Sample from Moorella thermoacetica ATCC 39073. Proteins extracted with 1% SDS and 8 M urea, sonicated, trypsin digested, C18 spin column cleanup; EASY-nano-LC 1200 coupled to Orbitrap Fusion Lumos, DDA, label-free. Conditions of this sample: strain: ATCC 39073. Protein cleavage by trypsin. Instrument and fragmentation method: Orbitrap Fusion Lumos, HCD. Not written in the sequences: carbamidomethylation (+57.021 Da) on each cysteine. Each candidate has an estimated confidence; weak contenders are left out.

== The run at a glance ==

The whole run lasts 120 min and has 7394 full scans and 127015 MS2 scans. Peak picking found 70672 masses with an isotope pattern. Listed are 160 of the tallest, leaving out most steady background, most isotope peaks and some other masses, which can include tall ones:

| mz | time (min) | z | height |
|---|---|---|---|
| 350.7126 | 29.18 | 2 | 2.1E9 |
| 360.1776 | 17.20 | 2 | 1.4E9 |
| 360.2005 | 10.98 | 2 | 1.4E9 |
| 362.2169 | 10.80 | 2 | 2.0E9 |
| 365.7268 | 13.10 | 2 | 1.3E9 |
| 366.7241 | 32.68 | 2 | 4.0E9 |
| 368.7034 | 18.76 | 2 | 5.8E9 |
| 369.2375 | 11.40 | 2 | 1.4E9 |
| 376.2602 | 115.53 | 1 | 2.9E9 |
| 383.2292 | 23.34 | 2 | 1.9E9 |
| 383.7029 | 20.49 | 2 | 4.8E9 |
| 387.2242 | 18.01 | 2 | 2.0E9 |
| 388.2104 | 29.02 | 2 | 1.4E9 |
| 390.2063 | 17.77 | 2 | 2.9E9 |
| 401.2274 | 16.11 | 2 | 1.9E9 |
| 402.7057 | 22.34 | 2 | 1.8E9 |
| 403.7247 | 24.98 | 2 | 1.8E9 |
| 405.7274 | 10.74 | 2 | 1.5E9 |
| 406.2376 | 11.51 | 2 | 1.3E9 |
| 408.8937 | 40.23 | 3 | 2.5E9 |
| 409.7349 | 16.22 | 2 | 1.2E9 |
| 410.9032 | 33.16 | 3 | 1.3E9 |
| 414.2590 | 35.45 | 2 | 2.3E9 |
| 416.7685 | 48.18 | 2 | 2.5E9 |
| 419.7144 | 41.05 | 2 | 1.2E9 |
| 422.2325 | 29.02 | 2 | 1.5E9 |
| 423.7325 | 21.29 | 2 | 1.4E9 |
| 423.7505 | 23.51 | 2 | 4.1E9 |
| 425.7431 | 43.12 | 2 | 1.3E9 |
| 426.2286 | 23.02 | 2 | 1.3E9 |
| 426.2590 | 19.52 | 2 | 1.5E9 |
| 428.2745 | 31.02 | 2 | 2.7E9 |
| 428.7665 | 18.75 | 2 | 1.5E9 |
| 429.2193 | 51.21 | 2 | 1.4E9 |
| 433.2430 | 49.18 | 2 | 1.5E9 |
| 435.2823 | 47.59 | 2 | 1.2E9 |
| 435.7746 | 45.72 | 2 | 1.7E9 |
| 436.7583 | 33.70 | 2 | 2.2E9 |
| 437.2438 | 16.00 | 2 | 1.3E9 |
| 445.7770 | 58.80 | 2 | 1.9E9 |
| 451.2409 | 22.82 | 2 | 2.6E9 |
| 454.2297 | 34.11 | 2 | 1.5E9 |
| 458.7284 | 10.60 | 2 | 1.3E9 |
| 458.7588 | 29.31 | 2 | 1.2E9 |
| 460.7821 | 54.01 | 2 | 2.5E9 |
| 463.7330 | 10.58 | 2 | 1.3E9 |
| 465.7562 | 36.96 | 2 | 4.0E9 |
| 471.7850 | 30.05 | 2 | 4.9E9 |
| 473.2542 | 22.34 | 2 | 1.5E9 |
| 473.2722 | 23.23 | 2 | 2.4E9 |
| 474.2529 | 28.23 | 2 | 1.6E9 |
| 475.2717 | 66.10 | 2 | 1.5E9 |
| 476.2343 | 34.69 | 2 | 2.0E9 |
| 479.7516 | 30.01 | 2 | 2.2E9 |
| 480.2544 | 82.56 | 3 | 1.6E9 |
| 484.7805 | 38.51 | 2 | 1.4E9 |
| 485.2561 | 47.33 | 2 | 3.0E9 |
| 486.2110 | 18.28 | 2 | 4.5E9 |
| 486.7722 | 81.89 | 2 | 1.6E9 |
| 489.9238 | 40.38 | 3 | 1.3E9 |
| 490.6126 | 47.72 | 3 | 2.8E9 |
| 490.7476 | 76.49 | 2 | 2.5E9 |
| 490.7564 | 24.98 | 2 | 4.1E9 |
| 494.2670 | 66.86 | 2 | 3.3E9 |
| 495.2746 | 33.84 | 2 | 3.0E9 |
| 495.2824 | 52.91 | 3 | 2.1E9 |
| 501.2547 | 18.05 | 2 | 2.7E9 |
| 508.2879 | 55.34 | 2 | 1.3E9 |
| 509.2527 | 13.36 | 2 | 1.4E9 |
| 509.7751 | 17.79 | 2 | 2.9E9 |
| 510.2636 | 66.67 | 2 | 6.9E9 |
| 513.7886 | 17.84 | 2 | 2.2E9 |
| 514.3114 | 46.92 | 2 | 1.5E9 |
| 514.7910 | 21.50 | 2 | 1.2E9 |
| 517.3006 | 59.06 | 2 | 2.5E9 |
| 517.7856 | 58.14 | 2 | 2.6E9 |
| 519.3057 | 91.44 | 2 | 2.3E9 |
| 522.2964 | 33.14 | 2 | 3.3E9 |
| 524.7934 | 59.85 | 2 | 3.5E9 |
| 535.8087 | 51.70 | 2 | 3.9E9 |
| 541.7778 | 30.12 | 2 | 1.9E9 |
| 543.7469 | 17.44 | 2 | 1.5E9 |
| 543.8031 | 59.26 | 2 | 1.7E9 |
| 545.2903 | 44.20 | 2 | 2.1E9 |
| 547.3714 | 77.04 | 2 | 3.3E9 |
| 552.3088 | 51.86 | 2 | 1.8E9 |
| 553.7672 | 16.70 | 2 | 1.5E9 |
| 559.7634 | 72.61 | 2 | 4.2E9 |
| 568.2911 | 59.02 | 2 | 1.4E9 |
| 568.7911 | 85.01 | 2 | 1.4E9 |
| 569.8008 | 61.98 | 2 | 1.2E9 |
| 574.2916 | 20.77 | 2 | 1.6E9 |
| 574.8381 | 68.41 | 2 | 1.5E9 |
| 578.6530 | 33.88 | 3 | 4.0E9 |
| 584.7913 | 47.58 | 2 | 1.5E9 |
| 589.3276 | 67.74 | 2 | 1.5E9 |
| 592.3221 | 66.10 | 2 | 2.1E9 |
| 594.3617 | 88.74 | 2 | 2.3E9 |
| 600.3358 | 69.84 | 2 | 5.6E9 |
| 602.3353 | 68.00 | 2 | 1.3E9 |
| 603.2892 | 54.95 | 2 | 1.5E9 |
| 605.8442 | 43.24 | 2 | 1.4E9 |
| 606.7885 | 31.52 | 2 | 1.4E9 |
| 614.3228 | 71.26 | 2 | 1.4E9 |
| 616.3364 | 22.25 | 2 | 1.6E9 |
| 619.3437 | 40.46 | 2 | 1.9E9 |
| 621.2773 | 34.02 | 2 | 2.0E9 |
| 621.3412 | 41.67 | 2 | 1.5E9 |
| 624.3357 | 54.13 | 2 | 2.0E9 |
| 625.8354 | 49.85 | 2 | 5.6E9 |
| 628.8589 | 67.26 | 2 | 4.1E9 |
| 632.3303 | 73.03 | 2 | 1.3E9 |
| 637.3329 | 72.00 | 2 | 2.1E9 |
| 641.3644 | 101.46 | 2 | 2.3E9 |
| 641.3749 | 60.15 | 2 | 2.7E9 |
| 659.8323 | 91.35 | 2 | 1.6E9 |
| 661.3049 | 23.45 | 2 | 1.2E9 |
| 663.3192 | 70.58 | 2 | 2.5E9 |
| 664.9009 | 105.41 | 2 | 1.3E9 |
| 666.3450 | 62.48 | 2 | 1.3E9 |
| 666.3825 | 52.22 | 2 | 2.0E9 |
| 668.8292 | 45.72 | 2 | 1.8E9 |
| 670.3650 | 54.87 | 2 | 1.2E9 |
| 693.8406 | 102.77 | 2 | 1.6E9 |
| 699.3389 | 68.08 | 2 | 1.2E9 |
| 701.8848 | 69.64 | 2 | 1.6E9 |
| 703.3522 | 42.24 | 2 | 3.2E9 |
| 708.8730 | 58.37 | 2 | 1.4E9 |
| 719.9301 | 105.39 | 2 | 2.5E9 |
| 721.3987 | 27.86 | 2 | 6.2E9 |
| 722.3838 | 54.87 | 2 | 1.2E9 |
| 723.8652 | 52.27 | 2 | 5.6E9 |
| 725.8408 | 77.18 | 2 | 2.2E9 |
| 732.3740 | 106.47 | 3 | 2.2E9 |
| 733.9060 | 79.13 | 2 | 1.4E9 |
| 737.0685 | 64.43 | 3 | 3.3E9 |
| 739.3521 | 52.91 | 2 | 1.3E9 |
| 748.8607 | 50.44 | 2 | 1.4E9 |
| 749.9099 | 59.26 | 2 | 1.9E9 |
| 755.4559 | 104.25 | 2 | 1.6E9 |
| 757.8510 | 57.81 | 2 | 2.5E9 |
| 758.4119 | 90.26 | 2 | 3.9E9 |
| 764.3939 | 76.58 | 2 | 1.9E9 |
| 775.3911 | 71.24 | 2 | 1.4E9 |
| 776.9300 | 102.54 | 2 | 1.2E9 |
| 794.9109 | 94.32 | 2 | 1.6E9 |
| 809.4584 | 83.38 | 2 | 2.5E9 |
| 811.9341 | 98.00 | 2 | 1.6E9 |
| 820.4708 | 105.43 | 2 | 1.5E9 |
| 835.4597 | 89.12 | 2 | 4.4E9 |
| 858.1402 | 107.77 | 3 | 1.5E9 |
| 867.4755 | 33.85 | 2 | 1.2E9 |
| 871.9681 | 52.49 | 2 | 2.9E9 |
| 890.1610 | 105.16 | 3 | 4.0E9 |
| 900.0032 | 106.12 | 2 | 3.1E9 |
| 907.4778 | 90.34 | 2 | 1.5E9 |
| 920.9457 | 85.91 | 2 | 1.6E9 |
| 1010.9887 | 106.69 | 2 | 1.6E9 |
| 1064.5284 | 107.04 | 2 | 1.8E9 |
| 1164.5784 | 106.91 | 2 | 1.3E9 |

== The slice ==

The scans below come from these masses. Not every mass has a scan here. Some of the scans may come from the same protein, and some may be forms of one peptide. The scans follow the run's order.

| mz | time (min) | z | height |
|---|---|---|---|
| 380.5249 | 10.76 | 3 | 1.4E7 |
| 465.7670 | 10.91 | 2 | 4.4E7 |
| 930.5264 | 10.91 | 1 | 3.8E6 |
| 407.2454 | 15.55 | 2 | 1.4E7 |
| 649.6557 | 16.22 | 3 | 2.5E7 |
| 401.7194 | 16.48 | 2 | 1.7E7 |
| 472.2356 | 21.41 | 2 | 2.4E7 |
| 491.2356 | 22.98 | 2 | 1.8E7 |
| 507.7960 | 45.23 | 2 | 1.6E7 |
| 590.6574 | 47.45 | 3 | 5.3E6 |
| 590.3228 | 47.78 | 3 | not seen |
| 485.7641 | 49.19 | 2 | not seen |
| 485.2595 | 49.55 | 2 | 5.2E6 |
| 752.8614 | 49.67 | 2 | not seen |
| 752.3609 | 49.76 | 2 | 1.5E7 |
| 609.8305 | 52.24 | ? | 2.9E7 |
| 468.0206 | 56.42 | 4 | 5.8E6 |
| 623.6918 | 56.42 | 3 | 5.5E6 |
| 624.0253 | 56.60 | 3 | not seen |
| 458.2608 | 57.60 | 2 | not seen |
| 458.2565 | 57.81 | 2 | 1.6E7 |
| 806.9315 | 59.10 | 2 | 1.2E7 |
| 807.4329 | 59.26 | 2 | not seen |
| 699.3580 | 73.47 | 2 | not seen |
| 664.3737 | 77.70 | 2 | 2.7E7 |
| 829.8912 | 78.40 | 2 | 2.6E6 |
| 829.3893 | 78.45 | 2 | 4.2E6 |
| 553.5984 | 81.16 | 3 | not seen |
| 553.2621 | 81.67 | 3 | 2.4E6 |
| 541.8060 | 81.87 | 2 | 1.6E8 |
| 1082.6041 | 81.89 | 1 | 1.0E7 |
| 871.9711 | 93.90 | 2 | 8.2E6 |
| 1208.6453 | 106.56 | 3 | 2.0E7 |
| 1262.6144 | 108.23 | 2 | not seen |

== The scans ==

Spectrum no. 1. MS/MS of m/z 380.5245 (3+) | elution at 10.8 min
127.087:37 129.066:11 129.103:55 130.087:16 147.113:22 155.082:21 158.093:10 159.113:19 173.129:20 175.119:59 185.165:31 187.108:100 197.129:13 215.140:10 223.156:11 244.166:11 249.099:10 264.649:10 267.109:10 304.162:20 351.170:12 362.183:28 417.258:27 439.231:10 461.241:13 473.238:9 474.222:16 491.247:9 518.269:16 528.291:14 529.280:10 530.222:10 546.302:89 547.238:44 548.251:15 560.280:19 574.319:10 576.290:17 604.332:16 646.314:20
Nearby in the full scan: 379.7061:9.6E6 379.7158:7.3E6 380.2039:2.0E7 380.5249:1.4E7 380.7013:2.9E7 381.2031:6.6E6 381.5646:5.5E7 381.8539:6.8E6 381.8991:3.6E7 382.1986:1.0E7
Peptide matches: {"SPEHIHTYR": "very likely, 90%"}
Protein: DNA 3'-5' helicase (Moth_1918, Q2RH71)
Explained peaks:
m/z 175.119: y1
m/z 576.290: y4
m/z 474.222: b8-H2O²⁺
m/z 351.170: b6²⁺
m/z 158.093: y1-NH3
m/z 439.231: y3

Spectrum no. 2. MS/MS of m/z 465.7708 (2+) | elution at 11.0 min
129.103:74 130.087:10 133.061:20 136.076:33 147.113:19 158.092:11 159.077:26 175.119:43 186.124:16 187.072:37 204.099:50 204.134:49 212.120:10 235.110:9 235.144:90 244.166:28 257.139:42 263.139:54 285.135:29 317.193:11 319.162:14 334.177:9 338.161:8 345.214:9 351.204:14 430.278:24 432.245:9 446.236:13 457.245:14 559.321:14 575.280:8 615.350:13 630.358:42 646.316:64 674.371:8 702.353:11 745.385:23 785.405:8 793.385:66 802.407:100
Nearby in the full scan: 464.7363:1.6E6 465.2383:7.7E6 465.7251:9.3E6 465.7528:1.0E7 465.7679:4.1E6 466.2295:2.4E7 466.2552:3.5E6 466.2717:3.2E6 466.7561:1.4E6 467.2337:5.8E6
Peptide matches: {"KQEIIDGK": "very likely, 90%"}
Protein: Nucleoside-binding protein (Moth_1953, Q2RH38)
Explained peaks:
m/z 129.103: y1-H2O
m/z 204.134: y2
m/z 147.113: y1
m/z 319.162: y3
m/z 130.087: y1-NH3
m/z 432.245: y4
m/z 674.371: y6
m/z 785.405: y7-NH3
Likely co-fragmented peptide: KGDAEAALR (2+, m/z 465.75): y1 175.119, b2 186.124, y4 430.278, y5 559.321, y6 630.358, y7 745.385, y8 802.407

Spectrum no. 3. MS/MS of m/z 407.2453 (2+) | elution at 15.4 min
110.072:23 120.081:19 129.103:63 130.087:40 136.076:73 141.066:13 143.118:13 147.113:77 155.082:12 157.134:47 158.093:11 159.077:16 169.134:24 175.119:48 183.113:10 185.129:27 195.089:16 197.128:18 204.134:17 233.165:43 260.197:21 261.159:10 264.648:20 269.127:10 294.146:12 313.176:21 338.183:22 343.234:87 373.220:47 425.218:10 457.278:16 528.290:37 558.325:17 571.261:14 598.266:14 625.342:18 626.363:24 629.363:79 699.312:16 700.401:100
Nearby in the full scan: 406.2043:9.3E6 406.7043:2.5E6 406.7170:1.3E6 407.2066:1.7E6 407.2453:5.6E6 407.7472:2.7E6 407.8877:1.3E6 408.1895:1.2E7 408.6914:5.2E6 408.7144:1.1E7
Peptide matches: {"IAATNPVK": "near certain, 99%"}
Protein: DNA 3'-5' helicase (Moth_1918, Q2RH71)
Explained peaks:
m/z 700.401: y7
m/z 343.234: y3
m/z 629.363: y6
m/z 147.113: y1
m/z 129.103: y1-H2O
m/z 157.134: a2
m/z 130.087: y1-NH3
m/z 185.129: b2
m/z 169.134: internal PV-CO
m/z 197.128: internal PV
m/z 558.325: y5
m/z 457.278: y4

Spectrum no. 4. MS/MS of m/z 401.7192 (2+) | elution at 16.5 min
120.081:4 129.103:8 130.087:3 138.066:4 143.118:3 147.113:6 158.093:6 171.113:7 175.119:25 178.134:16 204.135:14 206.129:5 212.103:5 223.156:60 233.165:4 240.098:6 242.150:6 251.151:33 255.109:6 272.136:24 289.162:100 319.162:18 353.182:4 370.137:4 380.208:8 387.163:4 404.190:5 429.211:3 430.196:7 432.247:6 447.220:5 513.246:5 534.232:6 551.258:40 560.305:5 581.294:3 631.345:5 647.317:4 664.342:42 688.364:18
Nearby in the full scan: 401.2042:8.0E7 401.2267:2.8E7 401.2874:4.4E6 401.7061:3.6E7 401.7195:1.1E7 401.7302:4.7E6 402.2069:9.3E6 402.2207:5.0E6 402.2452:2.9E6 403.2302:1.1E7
Against scan 2, the neutral mass is about 128.10 Da lighter. Shared peaks include scan 2's y1, y2, y3 and y4.
Peptide matches: {"QEIIDGK": "very likely, 90%"}
Protein: Nucleoside-binding protein (Moth_1953, Q2RH38)
Explained peaks:
m/z 319.162: y3
m/z 204.135: y2
m/z 129.103: y1-H2O
m/z 240.098: b2-H2O
m/z 432.247: y4
m/z 147.113: y1
m/z 353.182: b3-H2O
m/z 130.087: y1-NH3
m/z 581.294: b5-H2O
Likely co-fragmented peptide: LGALQGDK (2+, m/z 401.23): b2 171.113, b3 242.150, y4 447.220, y5 560.305, y6 631.345, y7 688.364

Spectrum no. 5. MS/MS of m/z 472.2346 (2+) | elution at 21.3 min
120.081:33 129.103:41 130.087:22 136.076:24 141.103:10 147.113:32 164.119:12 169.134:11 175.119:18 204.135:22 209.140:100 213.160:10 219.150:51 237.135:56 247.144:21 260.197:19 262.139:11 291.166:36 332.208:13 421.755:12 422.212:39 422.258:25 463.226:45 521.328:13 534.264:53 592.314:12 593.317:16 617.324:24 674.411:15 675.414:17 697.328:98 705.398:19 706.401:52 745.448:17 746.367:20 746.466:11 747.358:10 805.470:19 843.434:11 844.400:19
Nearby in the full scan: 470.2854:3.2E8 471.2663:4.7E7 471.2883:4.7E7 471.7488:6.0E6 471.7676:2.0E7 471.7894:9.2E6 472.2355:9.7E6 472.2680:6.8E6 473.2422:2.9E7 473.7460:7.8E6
Peptide matches: {"VFYAGGSSR": "near certain, 99%"}
Protein: DNA 3'-5' helicase (Moth_1918, Q2RH71)
Explained peaks:
m/z 697.328: y7
m/z 534.264: y6
m/z 219.150: a2
m/z 463.226: y5
m/z 120.081: imm F
m/z 136.076: imm Y
m/z 247.144: b2
m/z 844.400: y8
m/z 175.119: y1

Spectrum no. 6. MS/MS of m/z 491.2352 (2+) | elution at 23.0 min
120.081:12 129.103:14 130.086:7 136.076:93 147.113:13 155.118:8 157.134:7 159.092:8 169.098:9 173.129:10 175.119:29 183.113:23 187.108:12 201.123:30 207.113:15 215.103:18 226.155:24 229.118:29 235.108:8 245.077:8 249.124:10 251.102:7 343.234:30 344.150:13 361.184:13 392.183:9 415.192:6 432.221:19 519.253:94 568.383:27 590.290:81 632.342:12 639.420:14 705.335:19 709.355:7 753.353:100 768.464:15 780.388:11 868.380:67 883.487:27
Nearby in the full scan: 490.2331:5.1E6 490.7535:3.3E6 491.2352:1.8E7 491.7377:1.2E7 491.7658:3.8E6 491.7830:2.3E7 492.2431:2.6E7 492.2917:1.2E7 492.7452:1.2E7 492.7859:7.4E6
Peptide matches: {"LDYASAGER": "near certain, 99%"}
Protein: DNA 3'-5' helicase (Moth_1918, Q2RH71)
Explained peaks:
m/z 753.353: y7
m/z 519.253: y5
m/z 136.076: imm Y
m/z 590.290: y6
m/z 868.380: y8
m/z 201.123: a2
m/z 175.119: y1
m/z 229.118: b2
m/z 432.221: y4
m/z 207.113: internal YA-CO
m/z 361.184: y3
m/z 392.183: b3
m/z 235.108: internal YA
m/z 415.192: y4-NH3

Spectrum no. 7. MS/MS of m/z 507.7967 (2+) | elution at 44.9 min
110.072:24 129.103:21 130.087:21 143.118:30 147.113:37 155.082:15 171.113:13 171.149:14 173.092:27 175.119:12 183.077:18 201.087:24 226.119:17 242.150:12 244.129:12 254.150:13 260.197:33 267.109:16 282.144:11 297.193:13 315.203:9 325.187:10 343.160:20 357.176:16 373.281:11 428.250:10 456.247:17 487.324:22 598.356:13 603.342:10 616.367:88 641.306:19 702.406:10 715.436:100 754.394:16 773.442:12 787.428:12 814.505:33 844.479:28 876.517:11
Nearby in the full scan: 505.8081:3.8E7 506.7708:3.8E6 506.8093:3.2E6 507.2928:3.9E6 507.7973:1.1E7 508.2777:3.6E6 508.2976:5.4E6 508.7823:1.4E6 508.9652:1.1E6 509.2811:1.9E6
Peptide matches: {"EAVVENIIK": "near certain, 99%"}
Protein: DNA 3'-5' helicase (Moth_1918, Q2RH71)
Explained peaks:
m/z 715.436: y6
m/z 616.367: y5
m/z 147.113: y1
m/z 260.197: y2
m/z 814.505: y7
m/z 143.118: internal AV-CO
m/z 173.092: a2
m/z 201.087: b2
m/z 487.324: y4
m/z 129.103: y1-H2O
m/z 130.087: y1-NH3
m/z 343.160: internal VEN
m/z 183.077: b2-H2O
m/z 456.247: internal VENI
m/z 357.176: internal ENI
m/z 171.113: internal AV
m/z 598.356: y5-H2O
m/z 282.144: b3-H2O
m/z 373.281: y3

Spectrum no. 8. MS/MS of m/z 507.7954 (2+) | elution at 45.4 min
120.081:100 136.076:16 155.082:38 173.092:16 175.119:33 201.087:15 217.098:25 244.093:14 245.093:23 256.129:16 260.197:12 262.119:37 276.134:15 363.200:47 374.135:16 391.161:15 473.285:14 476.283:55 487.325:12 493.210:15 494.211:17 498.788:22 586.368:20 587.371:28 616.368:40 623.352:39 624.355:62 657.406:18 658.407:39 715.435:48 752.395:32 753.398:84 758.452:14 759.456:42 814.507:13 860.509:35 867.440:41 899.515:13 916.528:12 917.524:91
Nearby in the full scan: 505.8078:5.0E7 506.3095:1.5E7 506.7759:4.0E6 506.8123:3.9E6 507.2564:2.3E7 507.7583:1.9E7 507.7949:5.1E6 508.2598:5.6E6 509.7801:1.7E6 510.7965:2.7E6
Same precursor as scan 7 and at about the same time. The peaks in common include that scan's b2, y2, y4, y5, y6 and y7.
Peptide matches: {"EAVVENIIK": "very likely, 90%"}
Protein: DNA 3'-5' helicase (Moth_1918, Q2RH71)
Explained peaks:
m/z 715.435: y6
m/z 616.368: y5
m/z 498.788: parent-H2O²⁺
m/z 173.092: a2
m/z 201.087: b2
m/z 814.507: y7
m/z 260.197: y2
m/z 487.325: y4
Likely co-fragmented peptide: FNEFITSR (2+, m/z 507.26): y1 175.119, b2 262.119, y3 363.200, b3 391.161, y4 476.283, y5 623.352, y6 752.395

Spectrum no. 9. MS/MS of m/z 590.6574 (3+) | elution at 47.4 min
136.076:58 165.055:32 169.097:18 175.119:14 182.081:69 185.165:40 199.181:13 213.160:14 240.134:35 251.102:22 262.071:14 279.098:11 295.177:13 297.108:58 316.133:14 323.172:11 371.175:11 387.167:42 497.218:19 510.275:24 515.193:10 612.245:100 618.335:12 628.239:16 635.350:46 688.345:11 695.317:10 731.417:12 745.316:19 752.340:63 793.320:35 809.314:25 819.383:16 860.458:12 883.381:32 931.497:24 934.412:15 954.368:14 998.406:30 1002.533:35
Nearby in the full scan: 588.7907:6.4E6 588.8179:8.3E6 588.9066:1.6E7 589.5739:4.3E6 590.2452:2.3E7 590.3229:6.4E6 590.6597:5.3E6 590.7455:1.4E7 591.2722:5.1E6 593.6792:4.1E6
Peptide matches: {"LVTADPGIAAEISNNKR selected as M+1": "near certain, 99%"}
Protein: DNA 3'-5' helicase (Moth_1918, Q2RH71)
Explained peaks:
m/z 635.350: y12²⁺
m/z 185.165: a2
m/z 1002.533: y9
m/z 931.497: y8
m/z 175.119: y1
m/z 213.160: b2
m/z 731.417: y6
m/z 860.458: y7
m/z 618.335: y5

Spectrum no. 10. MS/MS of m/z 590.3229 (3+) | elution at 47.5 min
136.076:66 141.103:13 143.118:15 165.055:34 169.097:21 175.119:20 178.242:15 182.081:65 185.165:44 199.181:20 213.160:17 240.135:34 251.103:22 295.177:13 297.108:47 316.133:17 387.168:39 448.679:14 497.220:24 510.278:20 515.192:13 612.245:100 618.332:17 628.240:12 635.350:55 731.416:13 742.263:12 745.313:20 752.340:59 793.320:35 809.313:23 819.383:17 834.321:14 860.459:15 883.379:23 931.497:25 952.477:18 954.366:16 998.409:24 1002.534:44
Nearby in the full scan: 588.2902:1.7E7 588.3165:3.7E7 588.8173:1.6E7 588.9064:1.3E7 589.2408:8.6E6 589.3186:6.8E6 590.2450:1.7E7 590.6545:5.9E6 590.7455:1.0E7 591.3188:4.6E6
Peptide matches: {"LVTADPGIAAEISNNKR": "near certain, 99%"}
Protein: DNA 3'-5' helicase (Moth_1918, Q2RH71)
Explained peaks:
m/z 635.350: y12²⁺
m/z 185.165: a2
m/z 1002.534: y9
m/z 931.497: y8
m/z 175.119: y1
m/z 618.332: y5
m/z 213.160: b2
m/z 860.459: y7
m/z 731.416: y6
Likely co-fragmented peptide: APAM(+15.99)PPGGGMDY (2+, m/z 590.24): b2 169.097, y1 182.081, b3 240.135, y2 297.108, b4 387.168, b9 752.340, y8 793.320, b10 883.379, b11 998.409

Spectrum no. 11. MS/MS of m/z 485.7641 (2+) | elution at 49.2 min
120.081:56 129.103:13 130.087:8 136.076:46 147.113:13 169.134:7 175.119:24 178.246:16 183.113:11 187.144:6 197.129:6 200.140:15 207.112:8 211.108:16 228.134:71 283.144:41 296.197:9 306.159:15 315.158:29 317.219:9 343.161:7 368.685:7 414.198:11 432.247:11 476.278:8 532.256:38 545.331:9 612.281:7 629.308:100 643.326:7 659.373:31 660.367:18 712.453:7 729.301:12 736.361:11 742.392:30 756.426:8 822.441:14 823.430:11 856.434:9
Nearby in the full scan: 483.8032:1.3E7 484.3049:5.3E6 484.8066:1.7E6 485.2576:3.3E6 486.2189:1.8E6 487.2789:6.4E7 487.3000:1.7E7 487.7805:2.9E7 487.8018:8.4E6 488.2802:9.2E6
Peptide matches: {"LNLPPEMR selected as M+1": "near certain, 99%"}
Protein: DNA 3'-5' helicase (Moth_1918, Q2RH71)
Explained peaks:
m/z 629.308: y5
m/z 228.134: b2
m/z 532.256: y4
m/z 742.392: y6
m/z 315.158: y5²⁺
m/z 175.119: y1
m/z 211.108: b2-NH3
m/z 200.140: a2
m/z 306.159: y2
m/z 856.434: y7
m/z 612.281: y5-NH3

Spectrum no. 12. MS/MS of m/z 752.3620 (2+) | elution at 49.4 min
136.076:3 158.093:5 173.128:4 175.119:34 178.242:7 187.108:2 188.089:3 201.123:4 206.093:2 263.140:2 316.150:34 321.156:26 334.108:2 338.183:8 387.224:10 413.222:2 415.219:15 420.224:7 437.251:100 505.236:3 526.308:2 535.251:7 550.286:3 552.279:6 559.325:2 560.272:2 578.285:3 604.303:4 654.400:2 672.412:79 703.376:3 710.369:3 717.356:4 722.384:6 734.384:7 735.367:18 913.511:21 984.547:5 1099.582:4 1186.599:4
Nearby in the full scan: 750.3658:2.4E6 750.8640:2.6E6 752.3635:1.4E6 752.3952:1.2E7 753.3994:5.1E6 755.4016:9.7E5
Peptide matches: {"ADM(+15.99)ADAPLVVQSDR": "very likely, 85%"}
Explained peaks:
m/z 175.119: y1
m/z 913.511: y8
m/z 984.547: y9
m/z 158.093: y1-NH3
m/z 604.303: y5
m/z 1099.582: y10
m/z 550.286: y10²⁺
m/z 703.376: y6
m/z 505.236: y4
m/z 334.108: b3

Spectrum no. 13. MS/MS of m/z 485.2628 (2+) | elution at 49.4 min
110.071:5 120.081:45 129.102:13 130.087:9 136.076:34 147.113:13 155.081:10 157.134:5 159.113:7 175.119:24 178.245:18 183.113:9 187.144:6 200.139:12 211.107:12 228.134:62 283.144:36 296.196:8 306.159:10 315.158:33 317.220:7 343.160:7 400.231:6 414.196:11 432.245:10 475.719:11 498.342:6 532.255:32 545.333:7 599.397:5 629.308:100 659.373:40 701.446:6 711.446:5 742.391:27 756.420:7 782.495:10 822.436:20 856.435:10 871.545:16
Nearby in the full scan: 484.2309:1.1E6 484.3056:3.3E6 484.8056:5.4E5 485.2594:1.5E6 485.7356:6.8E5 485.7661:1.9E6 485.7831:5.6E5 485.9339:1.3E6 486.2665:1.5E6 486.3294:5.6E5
Peptide matches: {"LNLPPEMR": "near certain, 99%"}
Protein: DNA 3'-5' helicase (Moth_1918, Q2RH71)
Explained peaks:
m/z 629.308: y5
m/z 228.134: b2
m/z 315.158: y5²⁺
m/z 532.255: y4
m/z 742.391: y6
m/z 175.119: y1
m/z 200.139: a2
m/z 211.107: b2-NH3
m/z 306.159: y2
m/z 856.435: y7

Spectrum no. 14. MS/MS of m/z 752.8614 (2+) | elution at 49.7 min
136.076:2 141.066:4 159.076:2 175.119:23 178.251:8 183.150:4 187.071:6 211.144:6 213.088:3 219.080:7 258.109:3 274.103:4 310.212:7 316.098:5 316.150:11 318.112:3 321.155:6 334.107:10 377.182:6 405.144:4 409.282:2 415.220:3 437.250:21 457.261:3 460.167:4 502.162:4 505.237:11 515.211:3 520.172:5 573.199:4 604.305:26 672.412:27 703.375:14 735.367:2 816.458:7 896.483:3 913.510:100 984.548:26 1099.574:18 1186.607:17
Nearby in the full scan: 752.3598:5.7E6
Peptide matches: {"ADMSDAPLVVQSDR selected as M+1": "very likely, 95%"}
Protein: DNA 3'-5' helicase (Moth_1918, Q2RH71)
Explained peaks:
m/z 913.510: y8
m/z 984.548: y9
m/z 604.305: y5
m/z 175.119: y1
m/z 1099.574: y10
m/z 1186.607: y11
m/z 703.375: y6
m/z 505.237: y4
m/z 334.107: internal DMS
m/z 219.080: internal MS
m/z 310.212: internal PLV
m/z 816.458: y7
m/z 187.071: b2
m/z 377.182: y3
m/z 211.144: internal PL
m/z 316.098: internal DMS-H2O
m/z 520.172: b5
m/z 274.103: internal SDA
m/z 405.144: b4
m/z 183.150: internal PL-CO
m/z 502.162: b5-H2O
m/z 573.199: b6-H2O
m/z 896.483: y8-NH3
m/z 318.112: b3
m/z 457.261: y8²⁺
m/z 159.076: a2
m/z 409.282: internal PLVV

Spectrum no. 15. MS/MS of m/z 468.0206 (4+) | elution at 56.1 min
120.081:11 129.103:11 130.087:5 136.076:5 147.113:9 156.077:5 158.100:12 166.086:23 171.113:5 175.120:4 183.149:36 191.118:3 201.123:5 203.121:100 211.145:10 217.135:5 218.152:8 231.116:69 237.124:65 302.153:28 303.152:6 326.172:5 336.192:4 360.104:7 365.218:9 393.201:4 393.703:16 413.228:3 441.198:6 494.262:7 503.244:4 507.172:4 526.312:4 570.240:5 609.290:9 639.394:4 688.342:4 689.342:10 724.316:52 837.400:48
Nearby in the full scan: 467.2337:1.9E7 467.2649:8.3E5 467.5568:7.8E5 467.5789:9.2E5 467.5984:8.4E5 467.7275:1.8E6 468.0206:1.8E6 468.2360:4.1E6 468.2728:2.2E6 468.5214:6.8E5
Peptide matches: {"EIKPVTVATYQIITHR": "very likely, 90%"}
Protein: DNA 3'-5' helicase (Moth_1918, Q2RH71)
Explained peaks:
m/z 136.076: imm Y
m/z 639.394: y5
m/z 526.312: y4
m/z 175.120: y1
m/z 413.228: y3

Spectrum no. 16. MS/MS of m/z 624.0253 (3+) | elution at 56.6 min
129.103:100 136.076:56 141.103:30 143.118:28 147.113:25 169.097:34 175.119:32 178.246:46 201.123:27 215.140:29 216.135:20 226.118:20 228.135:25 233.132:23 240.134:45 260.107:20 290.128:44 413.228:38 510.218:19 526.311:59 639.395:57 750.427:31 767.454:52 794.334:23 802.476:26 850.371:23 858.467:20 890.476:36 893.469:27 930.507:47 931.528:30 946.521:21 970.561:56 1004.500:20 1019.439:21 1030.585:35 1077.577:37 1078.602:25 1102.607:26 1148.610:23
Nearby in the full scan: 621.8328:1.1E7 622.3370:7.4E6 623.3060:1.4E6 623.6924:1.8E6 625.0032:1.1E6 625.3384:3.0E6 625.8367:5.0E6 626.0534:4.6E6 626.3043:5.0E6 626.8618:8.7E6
Peptide matches: {"EIKPVTVATYQIITHR selected as M+1": "very likely, 90%"}
Protein: DNA 3'-5' helicase (Moth_1918, Q2RH71)
Explained peaks:
m/z 526.311: y4
m/z 639.395: y5
m/z 136.076: imm Y
m/z 767.454: b7
m/z 930.507: y7
m/z 413.228: y3
m/z 175.119: y1
m/z 750.427: b7-NH3
m/z 215.140: a2
m/z 1102.607: b10

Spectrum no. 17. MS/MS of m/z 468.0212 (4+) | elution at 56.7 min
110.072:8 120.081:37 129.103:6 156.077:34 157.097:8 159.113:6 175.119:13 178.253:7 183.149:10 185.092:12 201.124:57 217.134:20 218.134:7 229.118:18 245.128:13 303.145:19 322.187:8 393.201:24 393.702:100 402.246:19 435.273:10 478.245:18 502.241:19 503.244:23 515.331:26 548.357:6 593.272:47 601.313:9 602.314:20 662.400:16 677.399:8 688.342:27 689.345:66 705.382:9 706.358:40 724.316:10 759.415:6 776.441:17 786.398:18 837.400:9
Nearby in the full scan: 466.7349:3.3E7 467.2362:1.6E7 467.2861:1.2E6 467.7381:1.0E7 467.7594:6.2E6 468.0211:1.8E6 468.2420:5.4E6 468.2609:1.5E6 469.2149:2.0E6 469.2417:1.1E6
Peptide matches: {"EIKPVTVATYQIITHR": "toss-up, 60%"}
Protein: DNA 3'-5' helicase (Moth_1918, Q2RH71), if the peptide is right
Explained peaks:
m/z 175.119: y1
m/z 110.072: imm H
Likely co-fragmented peptide: GTNFLNLR (2+, m/z 467.76): y3 402.246, y4 515.331, y5 662.400, y6 776.441

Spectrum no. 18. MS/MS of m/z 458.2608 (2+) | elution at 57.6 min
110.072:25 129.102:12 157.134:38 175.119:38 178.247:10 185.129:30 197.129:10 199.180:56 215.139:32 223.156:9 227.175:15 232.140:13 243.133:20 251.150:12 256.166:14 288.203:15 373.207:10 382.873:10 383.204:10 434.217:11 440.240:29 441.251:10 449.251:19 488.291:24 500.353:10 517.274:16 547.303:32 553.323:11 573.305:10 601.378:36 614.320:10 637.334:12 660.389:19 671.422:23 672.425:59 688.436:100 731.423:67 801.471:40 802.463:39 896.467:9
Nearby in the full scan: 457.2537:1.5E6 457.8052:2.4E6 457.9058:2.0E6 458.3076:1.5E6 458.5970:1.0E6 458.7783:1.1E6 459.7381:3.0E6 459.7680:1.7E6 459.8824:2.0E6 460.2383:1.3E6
Peptide matches: {"QWLAEIR": "very likely, 90%"}
Protein: DNA 3'-5' helicase (Moth_1918, Q2RH71)
Explained peaks:
m/z 175.119: y1
m/z 601.378: y5
m/z 488.291: y4
m/z 449.251: parent-H2O²⁺
m/z 288.203: y2

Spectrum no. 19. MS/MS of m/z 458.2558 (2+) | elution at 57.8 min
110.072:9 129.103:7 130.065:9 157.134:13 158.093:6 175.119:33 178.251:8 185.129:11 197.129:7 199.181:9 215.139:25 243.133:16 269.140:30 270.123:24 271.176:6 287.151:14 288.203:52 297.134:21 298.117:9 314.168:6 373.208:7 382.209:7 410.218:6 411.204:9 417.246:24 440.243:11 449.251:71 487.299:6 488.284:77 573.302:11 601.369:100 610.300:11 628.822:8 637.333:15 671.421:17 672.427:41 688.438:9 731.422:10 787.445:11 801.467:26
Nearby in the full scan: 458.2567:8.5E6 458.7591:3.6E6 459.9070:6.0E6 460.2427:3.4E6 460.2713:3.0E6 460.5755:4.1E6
Same precursor as scan 18 and at about the same time. The peaks in common include scan 18's y1, y2, y4 and y5.
Peptide matches: {"QWLAEIR": "near certain, 99%"}
Protein: DNA 3'-5' helicase (Moth_1918, Q2RH71)
Explained peaks:
m/z 601.369: y5
m/z 488.284: y4
m/z 449.251: parent-H2O²⁺
m/z 288.203: y2
m/z 175.119: y1
m/z 215.139: internal EI-CO
m/z 417.246: y3
m/z 297.134: b2-H2O
m/z 243.133: internal EI
m/z 287.151: a2
m/z 157.134: internal LA-CO
m/z 185.129: internal LA
m/z 610.300: b5-H2O
m/z 787.445: y6
m/z 411.204: b3-NH3
m/z 298.117: b2-NH3
m/z 410.218: b3-H2O
m/z 158.093: y1-NH3
m/z 271.176: y2-NH3

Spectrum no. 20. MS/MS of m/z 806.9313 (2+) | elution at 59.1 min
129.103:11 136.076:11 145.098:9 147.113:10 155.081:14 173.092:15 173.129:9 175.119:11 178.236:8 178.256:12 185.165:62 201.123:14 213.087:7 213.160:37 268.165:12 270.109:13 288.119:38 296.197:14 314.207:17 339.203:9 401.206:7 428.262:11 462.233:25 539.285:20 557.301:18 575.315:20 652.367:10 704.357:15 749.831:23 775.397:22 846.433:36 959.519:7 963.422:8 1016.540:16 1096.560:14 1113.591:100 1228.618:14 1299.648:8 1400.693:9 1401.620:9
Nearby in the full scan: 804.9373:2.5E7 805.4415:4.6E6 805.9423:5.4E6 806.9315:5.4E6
Relative to scan 10, this peptide measures about 156.10 Da lighter. Recurring here: that scan's b2. Shifted by that mass: that scan's y5 to 462.233 (y4 here), y6 to 575.315 (y5 here), y7 to 704.357 (y6 here), y8 to 775.397 (y7 here), y9 to 846.433 (y8 here).
Peptide matches: {"LVTADPGIAAEISNNK": "near certain, 99%"}
Protein: DNA 3'-5' helicase (Moth_1918, Q2RH71)
Explained peaks:
m/z 1113.591: y11
m/z 185.165: a2
m/z 288.119: internal TAD
m/z 213.160: b2
m/z 846.433: y8
m/z 462.233: y4
m/z 775.397: y7
m/z 539.285: internal PGIAAE
m/z 575.315: y5
m/z 557.301: y11²⁺
m/z 314.207: b3
m/z 1016.540: y10
m/z 704.357: y6
m/z 173.092: internal TA
m/z 201.123: internal VT
m/z 1096.560: y11-NH3
m/z 155.081: internal PG
m/z 1228.618: y12
m/z 296.197: b3-H2O
m/z 270.109: internal DPG
m/z 268.165: internal PGI
m/z 129.103: y1-H2O
m/z 147.113: y1
m/z 173.129: internal VT-CO
m/z 339.203: internal PGIA
m/z 1400.693: y14
m/z 145.098: internal TA-CO
m/z 1299.648: y13
m/z 213.087: internal DP
m/z 959.519: y9
m/z 401.206: internal AEIS

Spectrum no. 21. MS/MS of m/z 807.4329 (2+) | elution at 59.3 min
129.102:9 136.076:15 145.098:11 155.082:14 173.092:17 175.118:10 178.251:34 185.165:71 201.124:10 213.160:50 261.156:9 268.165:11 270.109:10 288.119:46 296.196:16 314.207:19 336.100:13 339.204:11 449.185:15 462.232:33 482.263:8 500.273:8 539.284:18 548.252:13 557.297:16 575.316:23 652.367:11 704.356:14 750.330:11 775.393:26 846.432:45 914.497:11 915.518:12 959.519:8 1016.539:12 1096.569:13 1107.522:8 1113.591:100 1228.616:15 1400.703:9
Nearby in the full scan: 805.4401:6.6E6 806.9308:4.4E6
Peptide matches: {"LVTADPGIAAEISNNK selected as M+1": "near certain, 99%"}
Protein: DNA 3'-5' helicase (Moth_1918, Q2RH71)
Explained peaks:
m/z 1113.591: y11
m/z 185.165: a2
m/z 213.160: b2
m/z 288.119: internal TAD
m/z 846.432: y8
m/z 462.232: y4
m/z 775.393: y7
m/z 575.316: y5
m/z 314.207: b3
m/z 539.284: internal PGIAAE
m/z 173.092: internal TA
m/z 557.297: y11²⁺
m/z 296.196: b3-H2O
m/z 1228.616: y12
m/z 155.082: internal PG
m/z 704.356: y6
m/z 1096.569: y11-NH3
m/z 1016.539: y10
m/z 339.204: internal PGIA
m/z 145.098: internal TA-CO
m/z 268.165: internal PGI
m/z 201.124: internal VT
m/z 270.109: internal DPG
m/z 1400.703: y14
m/z 129.102: y1-H2O
m/z 261.156: y2
m/z 959.519: y9
m/z 500.273: b5
m/z 482.263: b5-H2O

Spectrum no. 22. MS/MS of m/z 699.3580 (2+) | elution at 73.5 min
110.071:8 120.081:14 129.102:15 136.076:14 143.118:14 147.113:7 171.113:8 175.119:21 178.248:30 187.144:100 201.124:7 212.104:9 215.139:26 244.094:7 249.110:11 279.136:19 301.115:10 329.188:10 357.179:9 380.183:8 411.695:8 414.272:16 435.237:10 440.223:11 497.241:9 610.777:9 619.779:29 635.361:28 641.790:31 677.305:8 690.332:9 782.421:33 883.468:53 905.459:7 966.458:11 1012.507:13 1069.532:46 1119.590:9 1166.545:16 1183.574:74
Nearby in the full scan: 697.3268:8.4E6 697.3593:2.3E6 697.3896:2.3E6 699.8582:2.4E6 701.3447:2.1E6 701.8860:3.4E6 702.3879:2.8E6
Peptide matches: {"TLNGETFSLRPY": "near certain, 99%"}
Protein: DNA 3'-5' helicase (Moth_1918, Q2RH71)
Explained peaks:
m/z 187.144: a2
m/z 1183.574: y10
m/z 883.468: y7
m/z 1069.532: y9
m/z 782.421: y6
m/z 635.361: y5
m/z 215.139: b2
m/z 279.136: y2
m/z 1166.545: y10-NH3
m/z 136.076: imm Y
m/z 120.081: imm F
m/z 1012.507: y8
m/z 329.188: b3
m/z 301.115: internal NGE
m/z 435.237: y3
m/z 497.241: b5-H2O
m/z 1119.590: b10
m/z 201.124: internal SL

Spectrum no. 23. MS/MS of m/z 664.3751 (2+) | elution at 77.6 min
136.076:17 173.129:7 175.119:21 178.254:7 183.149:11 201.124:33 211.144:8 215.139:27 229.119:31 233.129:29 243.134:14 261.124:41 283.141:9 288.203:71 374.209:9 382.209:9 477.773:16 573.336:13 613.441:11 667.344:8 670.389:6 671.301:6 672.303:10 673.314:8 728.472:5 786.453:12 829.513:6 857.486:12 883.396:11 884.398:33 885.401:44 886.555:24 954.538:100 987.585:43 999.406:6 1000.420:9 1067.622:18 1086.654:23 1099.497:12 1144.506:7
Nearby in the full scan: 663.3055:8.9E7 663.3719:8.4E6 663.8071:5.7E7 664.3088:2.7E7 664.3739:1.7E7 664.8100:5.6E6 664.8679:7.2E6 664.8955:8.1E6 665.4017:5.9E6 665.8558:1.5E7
Peptide matches: {"YPLPANVVADIR": "near certain, 99%"}
Protein: DNA 3'-5' helicase (Moth_1918, Q2RH71)
Explained peaks:
m/z 954.538: y9
m/z 288.203: y2
m/z 261.124: b2
m/z 201.124: internal DI-CO
m/z 229.119: internal DI
m/z 233.129: a2
m/z 175.119: y1
m/z 1067.622: y10
m/z 136.076: imm Y
m/z 477.773: y9²⁺
m/z 573.336: y5
m/z 786.453: y7
m/z 857.486: y8
m/z 183.149: internal PL-CO
m/z 382.209: internal PANV
m/z 374.209: b3
m/z 283.141: internal PAN
m/z 211.144: internal PL
Likely co-fragmented peptide: EIVTGTDLIIVR (2+, m/z 664.89): b2 243.134, y5 613.441, y6 728.472, y7 829.513, y9 987.585, y10 1086.654

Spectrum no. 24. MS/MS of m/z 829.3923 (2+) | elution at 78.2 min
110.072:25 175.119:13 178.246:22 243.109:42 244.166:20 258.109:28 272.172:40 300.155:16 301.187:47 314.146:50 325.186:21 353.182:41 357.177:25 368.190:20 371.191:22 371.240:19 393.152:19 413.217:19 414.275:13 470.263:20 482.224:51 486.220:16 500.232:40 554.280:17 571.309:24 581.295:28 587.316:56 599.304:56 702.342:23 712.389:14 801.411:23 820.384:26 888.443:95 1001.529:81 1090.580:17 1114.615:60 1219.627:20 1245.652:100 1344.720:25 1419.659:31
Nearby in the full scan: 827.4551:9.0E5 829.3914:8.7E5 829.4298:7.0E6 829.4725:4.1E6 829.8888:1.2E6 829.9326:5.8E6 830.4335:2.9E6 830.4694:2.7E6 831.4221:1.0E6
Peptide matches: {"EDGHEDDVFSLIGPK": "very likely, 90%"}
Protein: DNA 3'-5' helicase (Moth_1918, Q2RH71)
Explained peaks:
m/z 301.187: y3
m/z 820.384: parent-H2O²⁺
m/z 110.072: imm H
m/z 244.166: y2
m/z 1219.627: y11
m/z 1090.580: y10
m/z 414.275: y4
Likely co-fragmented peptide: GGQAVMLISVDSEVPR (2+, m/z 829.43): y1 175.119, b3 243.109, y2 272.172, b4 314.146, y3 371.240, b5 413.217, y5 587.316, y6 702.342, y7 801.411, y8 888.443, y9 1001.529, y10 1114.615, y11 1245.652, y12 1344.720

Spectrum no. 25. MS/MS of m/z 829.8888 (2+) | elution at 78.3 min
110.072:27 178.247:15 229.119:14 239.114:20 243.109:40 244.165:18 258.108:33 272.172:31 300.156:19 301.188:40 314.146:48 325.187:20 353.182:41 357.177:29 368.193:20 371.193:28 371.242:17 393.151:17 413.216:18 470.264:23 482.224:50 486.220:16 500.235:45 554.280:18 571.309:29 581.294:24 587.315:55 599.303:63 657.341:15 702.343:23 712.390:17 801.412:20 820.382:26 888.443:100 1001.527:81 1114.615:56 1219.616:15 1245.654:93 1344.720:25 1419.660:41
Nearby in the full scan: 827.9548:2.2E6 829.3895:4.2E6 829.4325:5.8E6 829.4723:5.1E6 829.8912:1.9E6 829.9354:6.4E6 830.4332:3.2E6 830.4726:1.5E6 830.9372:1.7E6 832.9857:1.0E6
Peptide matches: {"EDGHEDDVFSLIGPK selected as M+1": "toss-up, 45%"}
Protein: DNA 3'-5' helicase (Moth_1918, Q2RH71), if the peptide is right
Explained peaks:
m/z 301.188: y3
m/z 110.072: imm H
m/z 820.382: parent-H2O²⁺
m/z 244.165: y2
m/z 1219.616: y11

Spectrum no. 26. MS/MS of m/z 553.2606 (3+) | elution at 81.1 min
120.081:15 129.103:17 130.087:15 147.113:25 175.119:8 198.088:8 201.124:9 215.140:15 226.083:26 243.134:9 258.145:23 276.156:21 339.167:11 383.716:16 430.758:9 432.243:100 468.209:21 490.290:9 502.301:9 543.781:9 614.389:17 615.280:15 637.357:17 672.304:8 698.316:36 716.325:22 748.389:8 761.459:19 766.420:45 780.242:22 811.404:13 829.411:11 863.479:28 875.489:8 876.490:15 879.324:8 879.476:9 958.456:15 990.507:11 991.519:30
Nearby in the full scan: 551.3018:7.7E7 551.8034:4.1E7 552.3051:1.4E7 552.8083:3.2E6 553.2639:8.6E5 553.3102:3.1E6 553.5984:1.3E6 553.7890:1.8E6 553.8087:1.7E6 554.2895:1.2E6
Peptide matches: {"EDGHEDDVFSLIGPK": "very likely, 90%"}
Protein: DNA 3'-5' helicase (Moth_1918, Q2RH71)
Explained peaks:
m/z 147.113: y1
m/z 780.242: b7-H2O
m/z 761.459: y7
m/z 129.103: y1-H2O
m/z 614.389: y6
m/z 130.087: y1-NH3
m/z 120.081: imm F
m/z 430.758: y8²⁺
m/z 879.324: b8-H2O

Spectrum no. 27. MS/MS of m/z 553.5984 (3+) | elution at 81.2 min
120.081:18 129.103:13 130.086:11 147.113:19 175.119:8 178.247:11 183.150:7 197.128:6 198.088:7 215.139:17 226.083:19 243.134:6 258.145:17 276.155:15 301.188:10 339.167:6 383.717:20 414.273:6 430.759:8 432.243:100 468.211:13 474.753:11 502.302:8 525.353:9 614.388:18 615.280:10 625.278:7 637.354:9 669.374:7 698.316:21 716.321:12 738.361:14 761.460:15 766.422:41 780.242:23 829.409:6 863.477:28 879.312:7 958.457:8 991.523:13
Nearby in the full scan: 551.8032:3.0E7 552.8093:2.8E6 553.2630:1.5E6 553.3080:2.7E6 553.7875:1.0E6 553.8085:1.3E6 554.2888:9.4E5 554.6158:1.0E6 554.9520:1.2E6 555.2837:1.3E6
Peptide matches: {"EDGHEDDVFSLIGPK selected as M+1": "very likely, 90%"}
Protein: DNA 3'-5' helicase (Moth_1918, Q2RH71)
Explained peaks:
m/z 780.242: b7-H2O
m/z 147.113: y1
m/z 614.388: y6
m/z 120.081: imm F
m/z 761.460: y7
m/z 129.103: y1-H2O
m/z 130.086: y1-NH3
m/z 301.188: y3
m/z 879.312: b8-H2O
m/z 414.273: y4

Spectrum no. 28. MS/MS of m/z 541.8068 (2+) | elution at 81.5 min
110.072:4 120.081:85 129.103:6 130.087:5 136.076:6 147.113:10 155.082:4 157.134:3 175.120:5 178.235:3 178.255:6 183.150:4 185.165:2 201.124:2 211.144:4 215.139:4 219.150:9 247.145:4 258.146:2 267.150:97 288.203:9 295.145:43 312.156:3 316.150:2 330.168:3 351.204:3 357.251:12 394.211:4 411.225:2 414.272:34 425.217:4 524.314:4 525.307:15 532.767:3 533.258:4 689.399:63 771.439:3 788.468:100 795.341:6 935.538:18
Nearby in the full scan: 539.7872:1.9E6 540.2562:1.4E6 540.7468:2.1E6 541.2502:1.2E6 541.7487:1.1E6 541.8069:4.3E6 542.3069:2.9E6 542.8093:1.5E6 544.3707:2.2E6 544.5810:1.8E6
Peptide matches: {"FFVFQGPIK": "near certain, 99%"}
Protein: Nucleoside-binding protein (Moth_1953, Q2RH38)
Explained peaks:
m/z 788.468: y7
m/z 267.150: a2
m/z 120.081: imm F
m/z 689.399: y6
m/z 295.145: b2
m/z 414.272: y4
m/z 935.538: y8
m/z 525.307: y5-NH3
m/z 357.251: y3
m/z 147.113: y1
m/z 219.150: internal FV-CO
m/z 129.103: y1-H2O
m/z 130.087: y1-NH3
m/z 247.145: internal FV
m/z 394.211: b3
m/z 211.144: internal PI
m/z 155.082: internal GP
m/z 183.150: internal PI-CO
m/z 771.439: y7-NH3

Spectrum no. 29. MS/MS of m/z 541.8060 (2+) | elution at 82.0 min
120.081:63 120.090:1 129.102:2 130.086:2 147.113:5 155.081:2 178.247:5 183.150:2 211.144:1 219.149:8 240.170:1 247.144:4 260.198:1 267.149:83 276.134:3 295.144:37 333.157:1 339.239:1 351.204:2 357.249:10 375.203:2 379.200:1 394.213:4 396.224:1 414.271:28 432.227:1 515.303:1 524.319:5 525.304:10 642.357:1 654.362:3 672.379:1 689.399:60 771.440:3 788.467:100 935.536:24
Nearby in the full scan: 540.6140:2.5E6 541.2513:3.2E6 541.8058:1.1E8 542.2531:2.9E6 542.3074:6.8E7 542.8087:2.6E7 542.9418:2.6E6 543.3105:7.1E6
The same precursor as scan 28 and at about the same time. The peaks in common include scan 28's b2, b3, y1, y3, y4, y6, y7 and y8.
Peptide matches: {"FFVFQGPIK": "near certain, 99%"}
Protein: Nucleoside-binding protein (Moth_1953, Q2RH38)
Explained peaks:
m/z 788.467: y7
m/z 267.149: a2
m/z 120.081: imm F
m/z 689.399: y6
m/z 295.144: b2
m/z 414.271: y4
m/z 935.536: y8
m/z 525.304: y5-NH3
m/z 357.249: y3
m/z 219.149: internal FV-CO
m/z 147.113: y1
m/z 247.144: internal FV
m/z 394.213: b3
m/z 771.440: y7-NH3
m/z 276.134: internal FQ
m/z 130.086: y1-NH3
m/z 155.081: internal GP
m/z 129.102: y1-H2O
m/z 375.203: internal VFQ
m/z 183.150: internal PI-CO
m/z 432.227: internal VFQG
m/z 396.224: internal QGPI
m/z 339.239: y3-H2O
m/z 333.157: internal FQG
m/z 211.144: internal PI
m/z 260.198: y2

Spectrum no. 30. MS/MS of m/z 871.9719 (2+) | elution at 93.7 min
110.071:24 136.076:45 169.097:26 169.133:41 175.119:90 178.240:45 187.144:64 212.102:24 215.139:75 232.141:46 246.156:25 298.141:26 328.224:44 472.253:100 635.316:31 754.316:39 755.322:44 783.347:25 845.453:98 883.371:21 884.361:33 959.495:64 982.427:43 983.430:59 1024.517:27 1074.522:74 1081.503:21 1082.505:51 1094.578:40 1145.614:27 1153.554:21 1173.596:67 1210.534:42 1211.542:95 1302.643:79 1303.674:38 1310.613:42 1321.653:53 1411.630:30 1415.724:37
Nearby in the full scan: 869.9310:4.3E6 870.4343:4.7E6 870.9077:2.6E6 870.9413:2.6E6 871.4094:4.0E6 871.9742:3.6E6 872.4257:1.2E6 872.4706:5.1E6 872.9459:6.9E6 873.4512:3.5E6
Peptide matches: {"TILLEVDNPLYPEAR": "near certain, 99%"}
Protein: DNA 3'-5' helicase (Moth_1918, Q2RH71)
Explained peaks:
m/z 472.253: y4
m/z 845.453: y7
m/z 175.119: y1
m/z 1302.643: y11
m/z 215.139: b2
m/z 1074.522: y9
m/z 1173.596: y10
m/z 959.495: y8
m/z 187.144: a2
m/z 136.076: imm Y
m/z 328.224: b3
m/z 1415.724: y12
m/z 635.316: y5
m/z 298.141: internal PEA
m/z 246.156: y2
m/z 212.102: internal NP

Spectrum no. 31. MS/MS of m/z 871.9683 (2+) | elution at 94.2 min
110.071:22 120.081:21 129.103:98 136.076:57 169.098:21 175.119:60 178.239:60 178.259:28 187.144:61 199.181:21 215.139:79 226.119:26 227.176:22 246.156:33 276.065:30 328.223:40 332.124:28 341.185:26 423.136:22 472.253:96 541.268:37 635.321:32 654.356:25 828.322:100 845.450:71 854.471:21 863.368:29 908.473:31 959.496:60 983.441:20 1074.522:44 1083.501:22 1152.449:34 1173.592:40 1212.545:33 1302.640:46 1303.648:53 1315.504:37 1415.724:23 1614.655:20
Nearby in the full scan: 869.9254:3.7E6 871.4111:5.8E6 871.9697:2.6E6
Same precursor as scan 30. Recurring here: that scan's y4, y5, y7, y8, y9, y10, y11 and y12.
Peptide matches: {"TILLEVDNPLYPEAR": "near certain, 99%"}
Protein: DNA 3'-5' helicase (Moth_1918, Q2RH71)
Explained peaks:
m/z 472.253: y4
m/z 215.139: b2
m/z 845.450: y7
m/z 187.144: a2
m/z 175.119: y1
m/z 959.496: y8
m/z 136.076: imm Y
m/z 1303.648: y11 M+1
m/z 1302.640: y11
m/z 1074.522: y9
m/z 328.223: b3
m/z 1173.592: y10
m/z 246.156: y2
m/z 635.321: y5
m/z 1415.724: y12
m/z 227.176: internal IL
m/z 199.181: internal IL-CO

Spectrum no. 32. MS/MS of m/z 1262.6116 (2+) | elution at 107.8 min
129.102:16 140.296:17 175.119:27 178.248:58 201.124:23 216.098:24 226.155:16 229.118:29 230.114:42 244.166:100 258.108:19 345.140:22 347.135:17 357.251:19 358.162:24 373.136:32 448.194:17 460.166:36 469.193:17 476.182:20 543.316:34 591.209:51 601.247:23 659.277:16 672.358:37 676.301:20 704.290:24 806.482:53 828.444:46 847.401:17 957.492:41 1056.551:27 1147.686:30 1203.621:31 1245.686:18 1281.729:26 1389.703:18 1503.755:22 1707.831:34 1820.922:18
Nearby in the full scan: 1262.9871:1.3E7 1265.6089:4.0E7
Peptide matches: {"MSQEDILGFNWFVEGVEGEIPK": "near certain, 99%"}
Protein: Nucleoside-binding protein (Moth_1953, Q2RH38)
Explained peaks:
m/z 244.166: y2
m/z 591.209: b5
m/z 828.444: y8
m/z 230.114: internal QE-CO
m/z 957.492: y9
m/z 672.358: y6
m/z 460.166: internal SQED
m/z 1707.831: y15
m/z 543.316: y5
m/z 373.136: internal QED
m/z 1203.621: y11
m/z 229.118: internal DI
m/z 1056.551: y10
m/z 358.162: internal EDI
m/z 704.290: b6
m/z 216.098: internal SQ
m/z 201.124: internal DI-CO
m/z 1503.755: y13
m/z 345.140: internal SQE
m/z 476.182: b4
m/z 676.301: a6
m/z 357.251: y3
m/z 258.108: internal QE
m/z 1389.703: y12
m/z 1820.922: y16
m/z 347.135: b3
m/z 226.155: y2-H2O
m/z 129.102: y1-H2O

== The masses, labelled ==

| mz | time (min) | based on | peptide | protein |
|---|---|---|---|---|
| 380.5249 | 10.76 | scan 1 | SPEHIHTYR | DNA 3'-5' helicase (Q2RH71) |
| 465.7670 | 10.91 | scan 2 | KQEIIDGK | Nucleoside-binding protein (Q2RH38) |
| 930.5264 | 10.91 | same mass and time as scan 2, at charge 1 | KQEIIDGK | Nucleoside-binding protein (Q2RH38) |
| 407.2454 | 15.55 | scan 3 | IAATNPVK | DNA 3'-5' helicase (Q2RH71) |
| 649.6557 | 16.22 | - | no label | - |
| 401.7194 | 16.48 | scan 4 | QEIIDGK | Nucleoside-binding protein (Q2RH38) |
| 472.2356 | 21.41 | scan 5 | VFYAGGSSR | DNA 3'-5' helicase (Q2RH71) |
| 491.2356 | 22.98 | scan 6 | LDYASAGER | DNA 3'-5' helicase (Q2RH71) |
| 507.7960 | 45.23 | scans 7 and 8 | EAVVENIIK | DNA 3'-5' helicase (Q2RH71) |
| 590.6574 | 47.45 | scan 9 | LVTADPGIAAEISNNKR selected as M+1 | DNA 3'-5' helicase (Q2RH71) |
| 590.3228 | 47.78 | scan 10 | LVTADPGIAAEISNNKR | DNA 3'-5' helicase (Q2RH71) |
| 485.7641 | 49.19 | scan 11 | LNLPPEMR selected as M+1 | DNA 3'-5' helicase (Q2RH71) |
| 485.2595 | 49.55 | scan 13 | LNLPPEMR | DNA 3'-5' helicase (Q2RH71) |
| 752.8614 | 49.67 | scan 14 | ADMSDAPLVVQSDR selected as M+1 | DNA 3'-5' helicase (Q2RH71) |
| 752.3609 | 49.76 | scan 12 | ADM(+15.99)ADAPLVVQSDR | - |
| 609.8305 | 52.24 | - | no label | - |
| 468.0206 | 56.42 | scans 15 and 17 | EIKPVTVATYQIITHR | DNA 3'-5' helicase (Q2RH71) |
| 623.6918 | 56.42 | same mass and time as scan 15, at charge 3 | EIKPVTVATYQIITHR | DNA 3'-5' helicase (Q2RH71) |
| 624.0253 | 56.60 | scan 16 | EIKPVTVATYQIITHR selected as M+1 | DNA 3'-5' helicase (Q2RH71) |
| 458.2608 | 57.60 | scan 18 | QWLAEIR | DNA 3'-5' helicase (Q2RH71) |
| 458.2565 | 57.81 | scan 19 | QWLAEIR | DNA 3'-5' helicase (Q2RH71) |
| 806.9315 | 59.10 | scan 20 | LVTADPGIAAEISNNK | DNA 3'-5' helicase (Q2RH71) |
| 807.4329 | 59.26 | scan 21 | LVTADPGIAAEISNNK selected as M+1 | DNA 3'-5' helicase (Q2RH71) |
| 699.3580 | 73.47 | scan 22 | TLNGETFSLRPY | DNA 3'-5' helicase (Q2RH71) |
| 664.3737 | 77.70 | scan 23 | YPLPANVVADIR | DNA 3'-5' helicase (Q2RH71) |
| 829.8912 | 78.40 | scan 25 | EDGHEDDVFSLIGPK selected as M+1 (only a guess) | DNA 3'-5' helicase (Q2RH71), if the peptide is right |
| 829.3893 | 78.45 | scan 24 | EDGHEDDVFSLIGPK | DNA 3'-5' helicase (Q2RH71) |
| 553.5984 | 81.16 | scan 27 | EDGHEDDVFSLIGPK selected as M+1 | DNA 3'-5' helicase (Q2RH71) |
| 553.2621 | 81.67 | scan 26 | EDGHEDDVFSLIGPK | DNA 3'-5' helicase (Q2RH71) |
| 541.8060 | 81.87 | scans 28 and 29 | FFVFQGPIK | Nucleoside-binding protein (Q2RH38) |
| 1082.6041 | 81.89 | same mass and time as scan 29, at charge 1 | FFVFQGPIK | Nucleoside-binding protein (Q2RH38) |
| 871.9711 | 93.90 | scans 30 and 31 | TILLEVDNPLYPEAR | DNA 3'-5' helicase (Q2RH71) |
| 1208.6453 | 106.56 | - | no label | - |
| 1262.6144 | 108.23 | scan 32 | MSQEDILGFNWFVEGVEGEIPK | Nucleoside-binding protein (Q2RH38) |

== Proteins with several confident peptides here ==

- Scans 1, 3, 5, 6, 7, 8, 9, 10, 11, 13, 14, 15, 16, 18, 19, 20, 21, 22, 23, 24, 26, 27, 30 and 31: 15 peptides of DNA 3'-5' helicase (Moth_1918, Q2RH71). These scans cover residues 2-30, 42-50, 79-90, 110-126, 181-192, 199-207, 248-254, 273-288, 343-357, 382-398 and 403-419 of its 602 residues. Scans 17 and 25 may belong here too.
- Scans 2, 4, 28, 29 and 32: 4 peptides of Nucleoside-binding protein (Moth_1953, Q2RH38). These scans cover residues 322-338 and 352-373 of its 373 residues.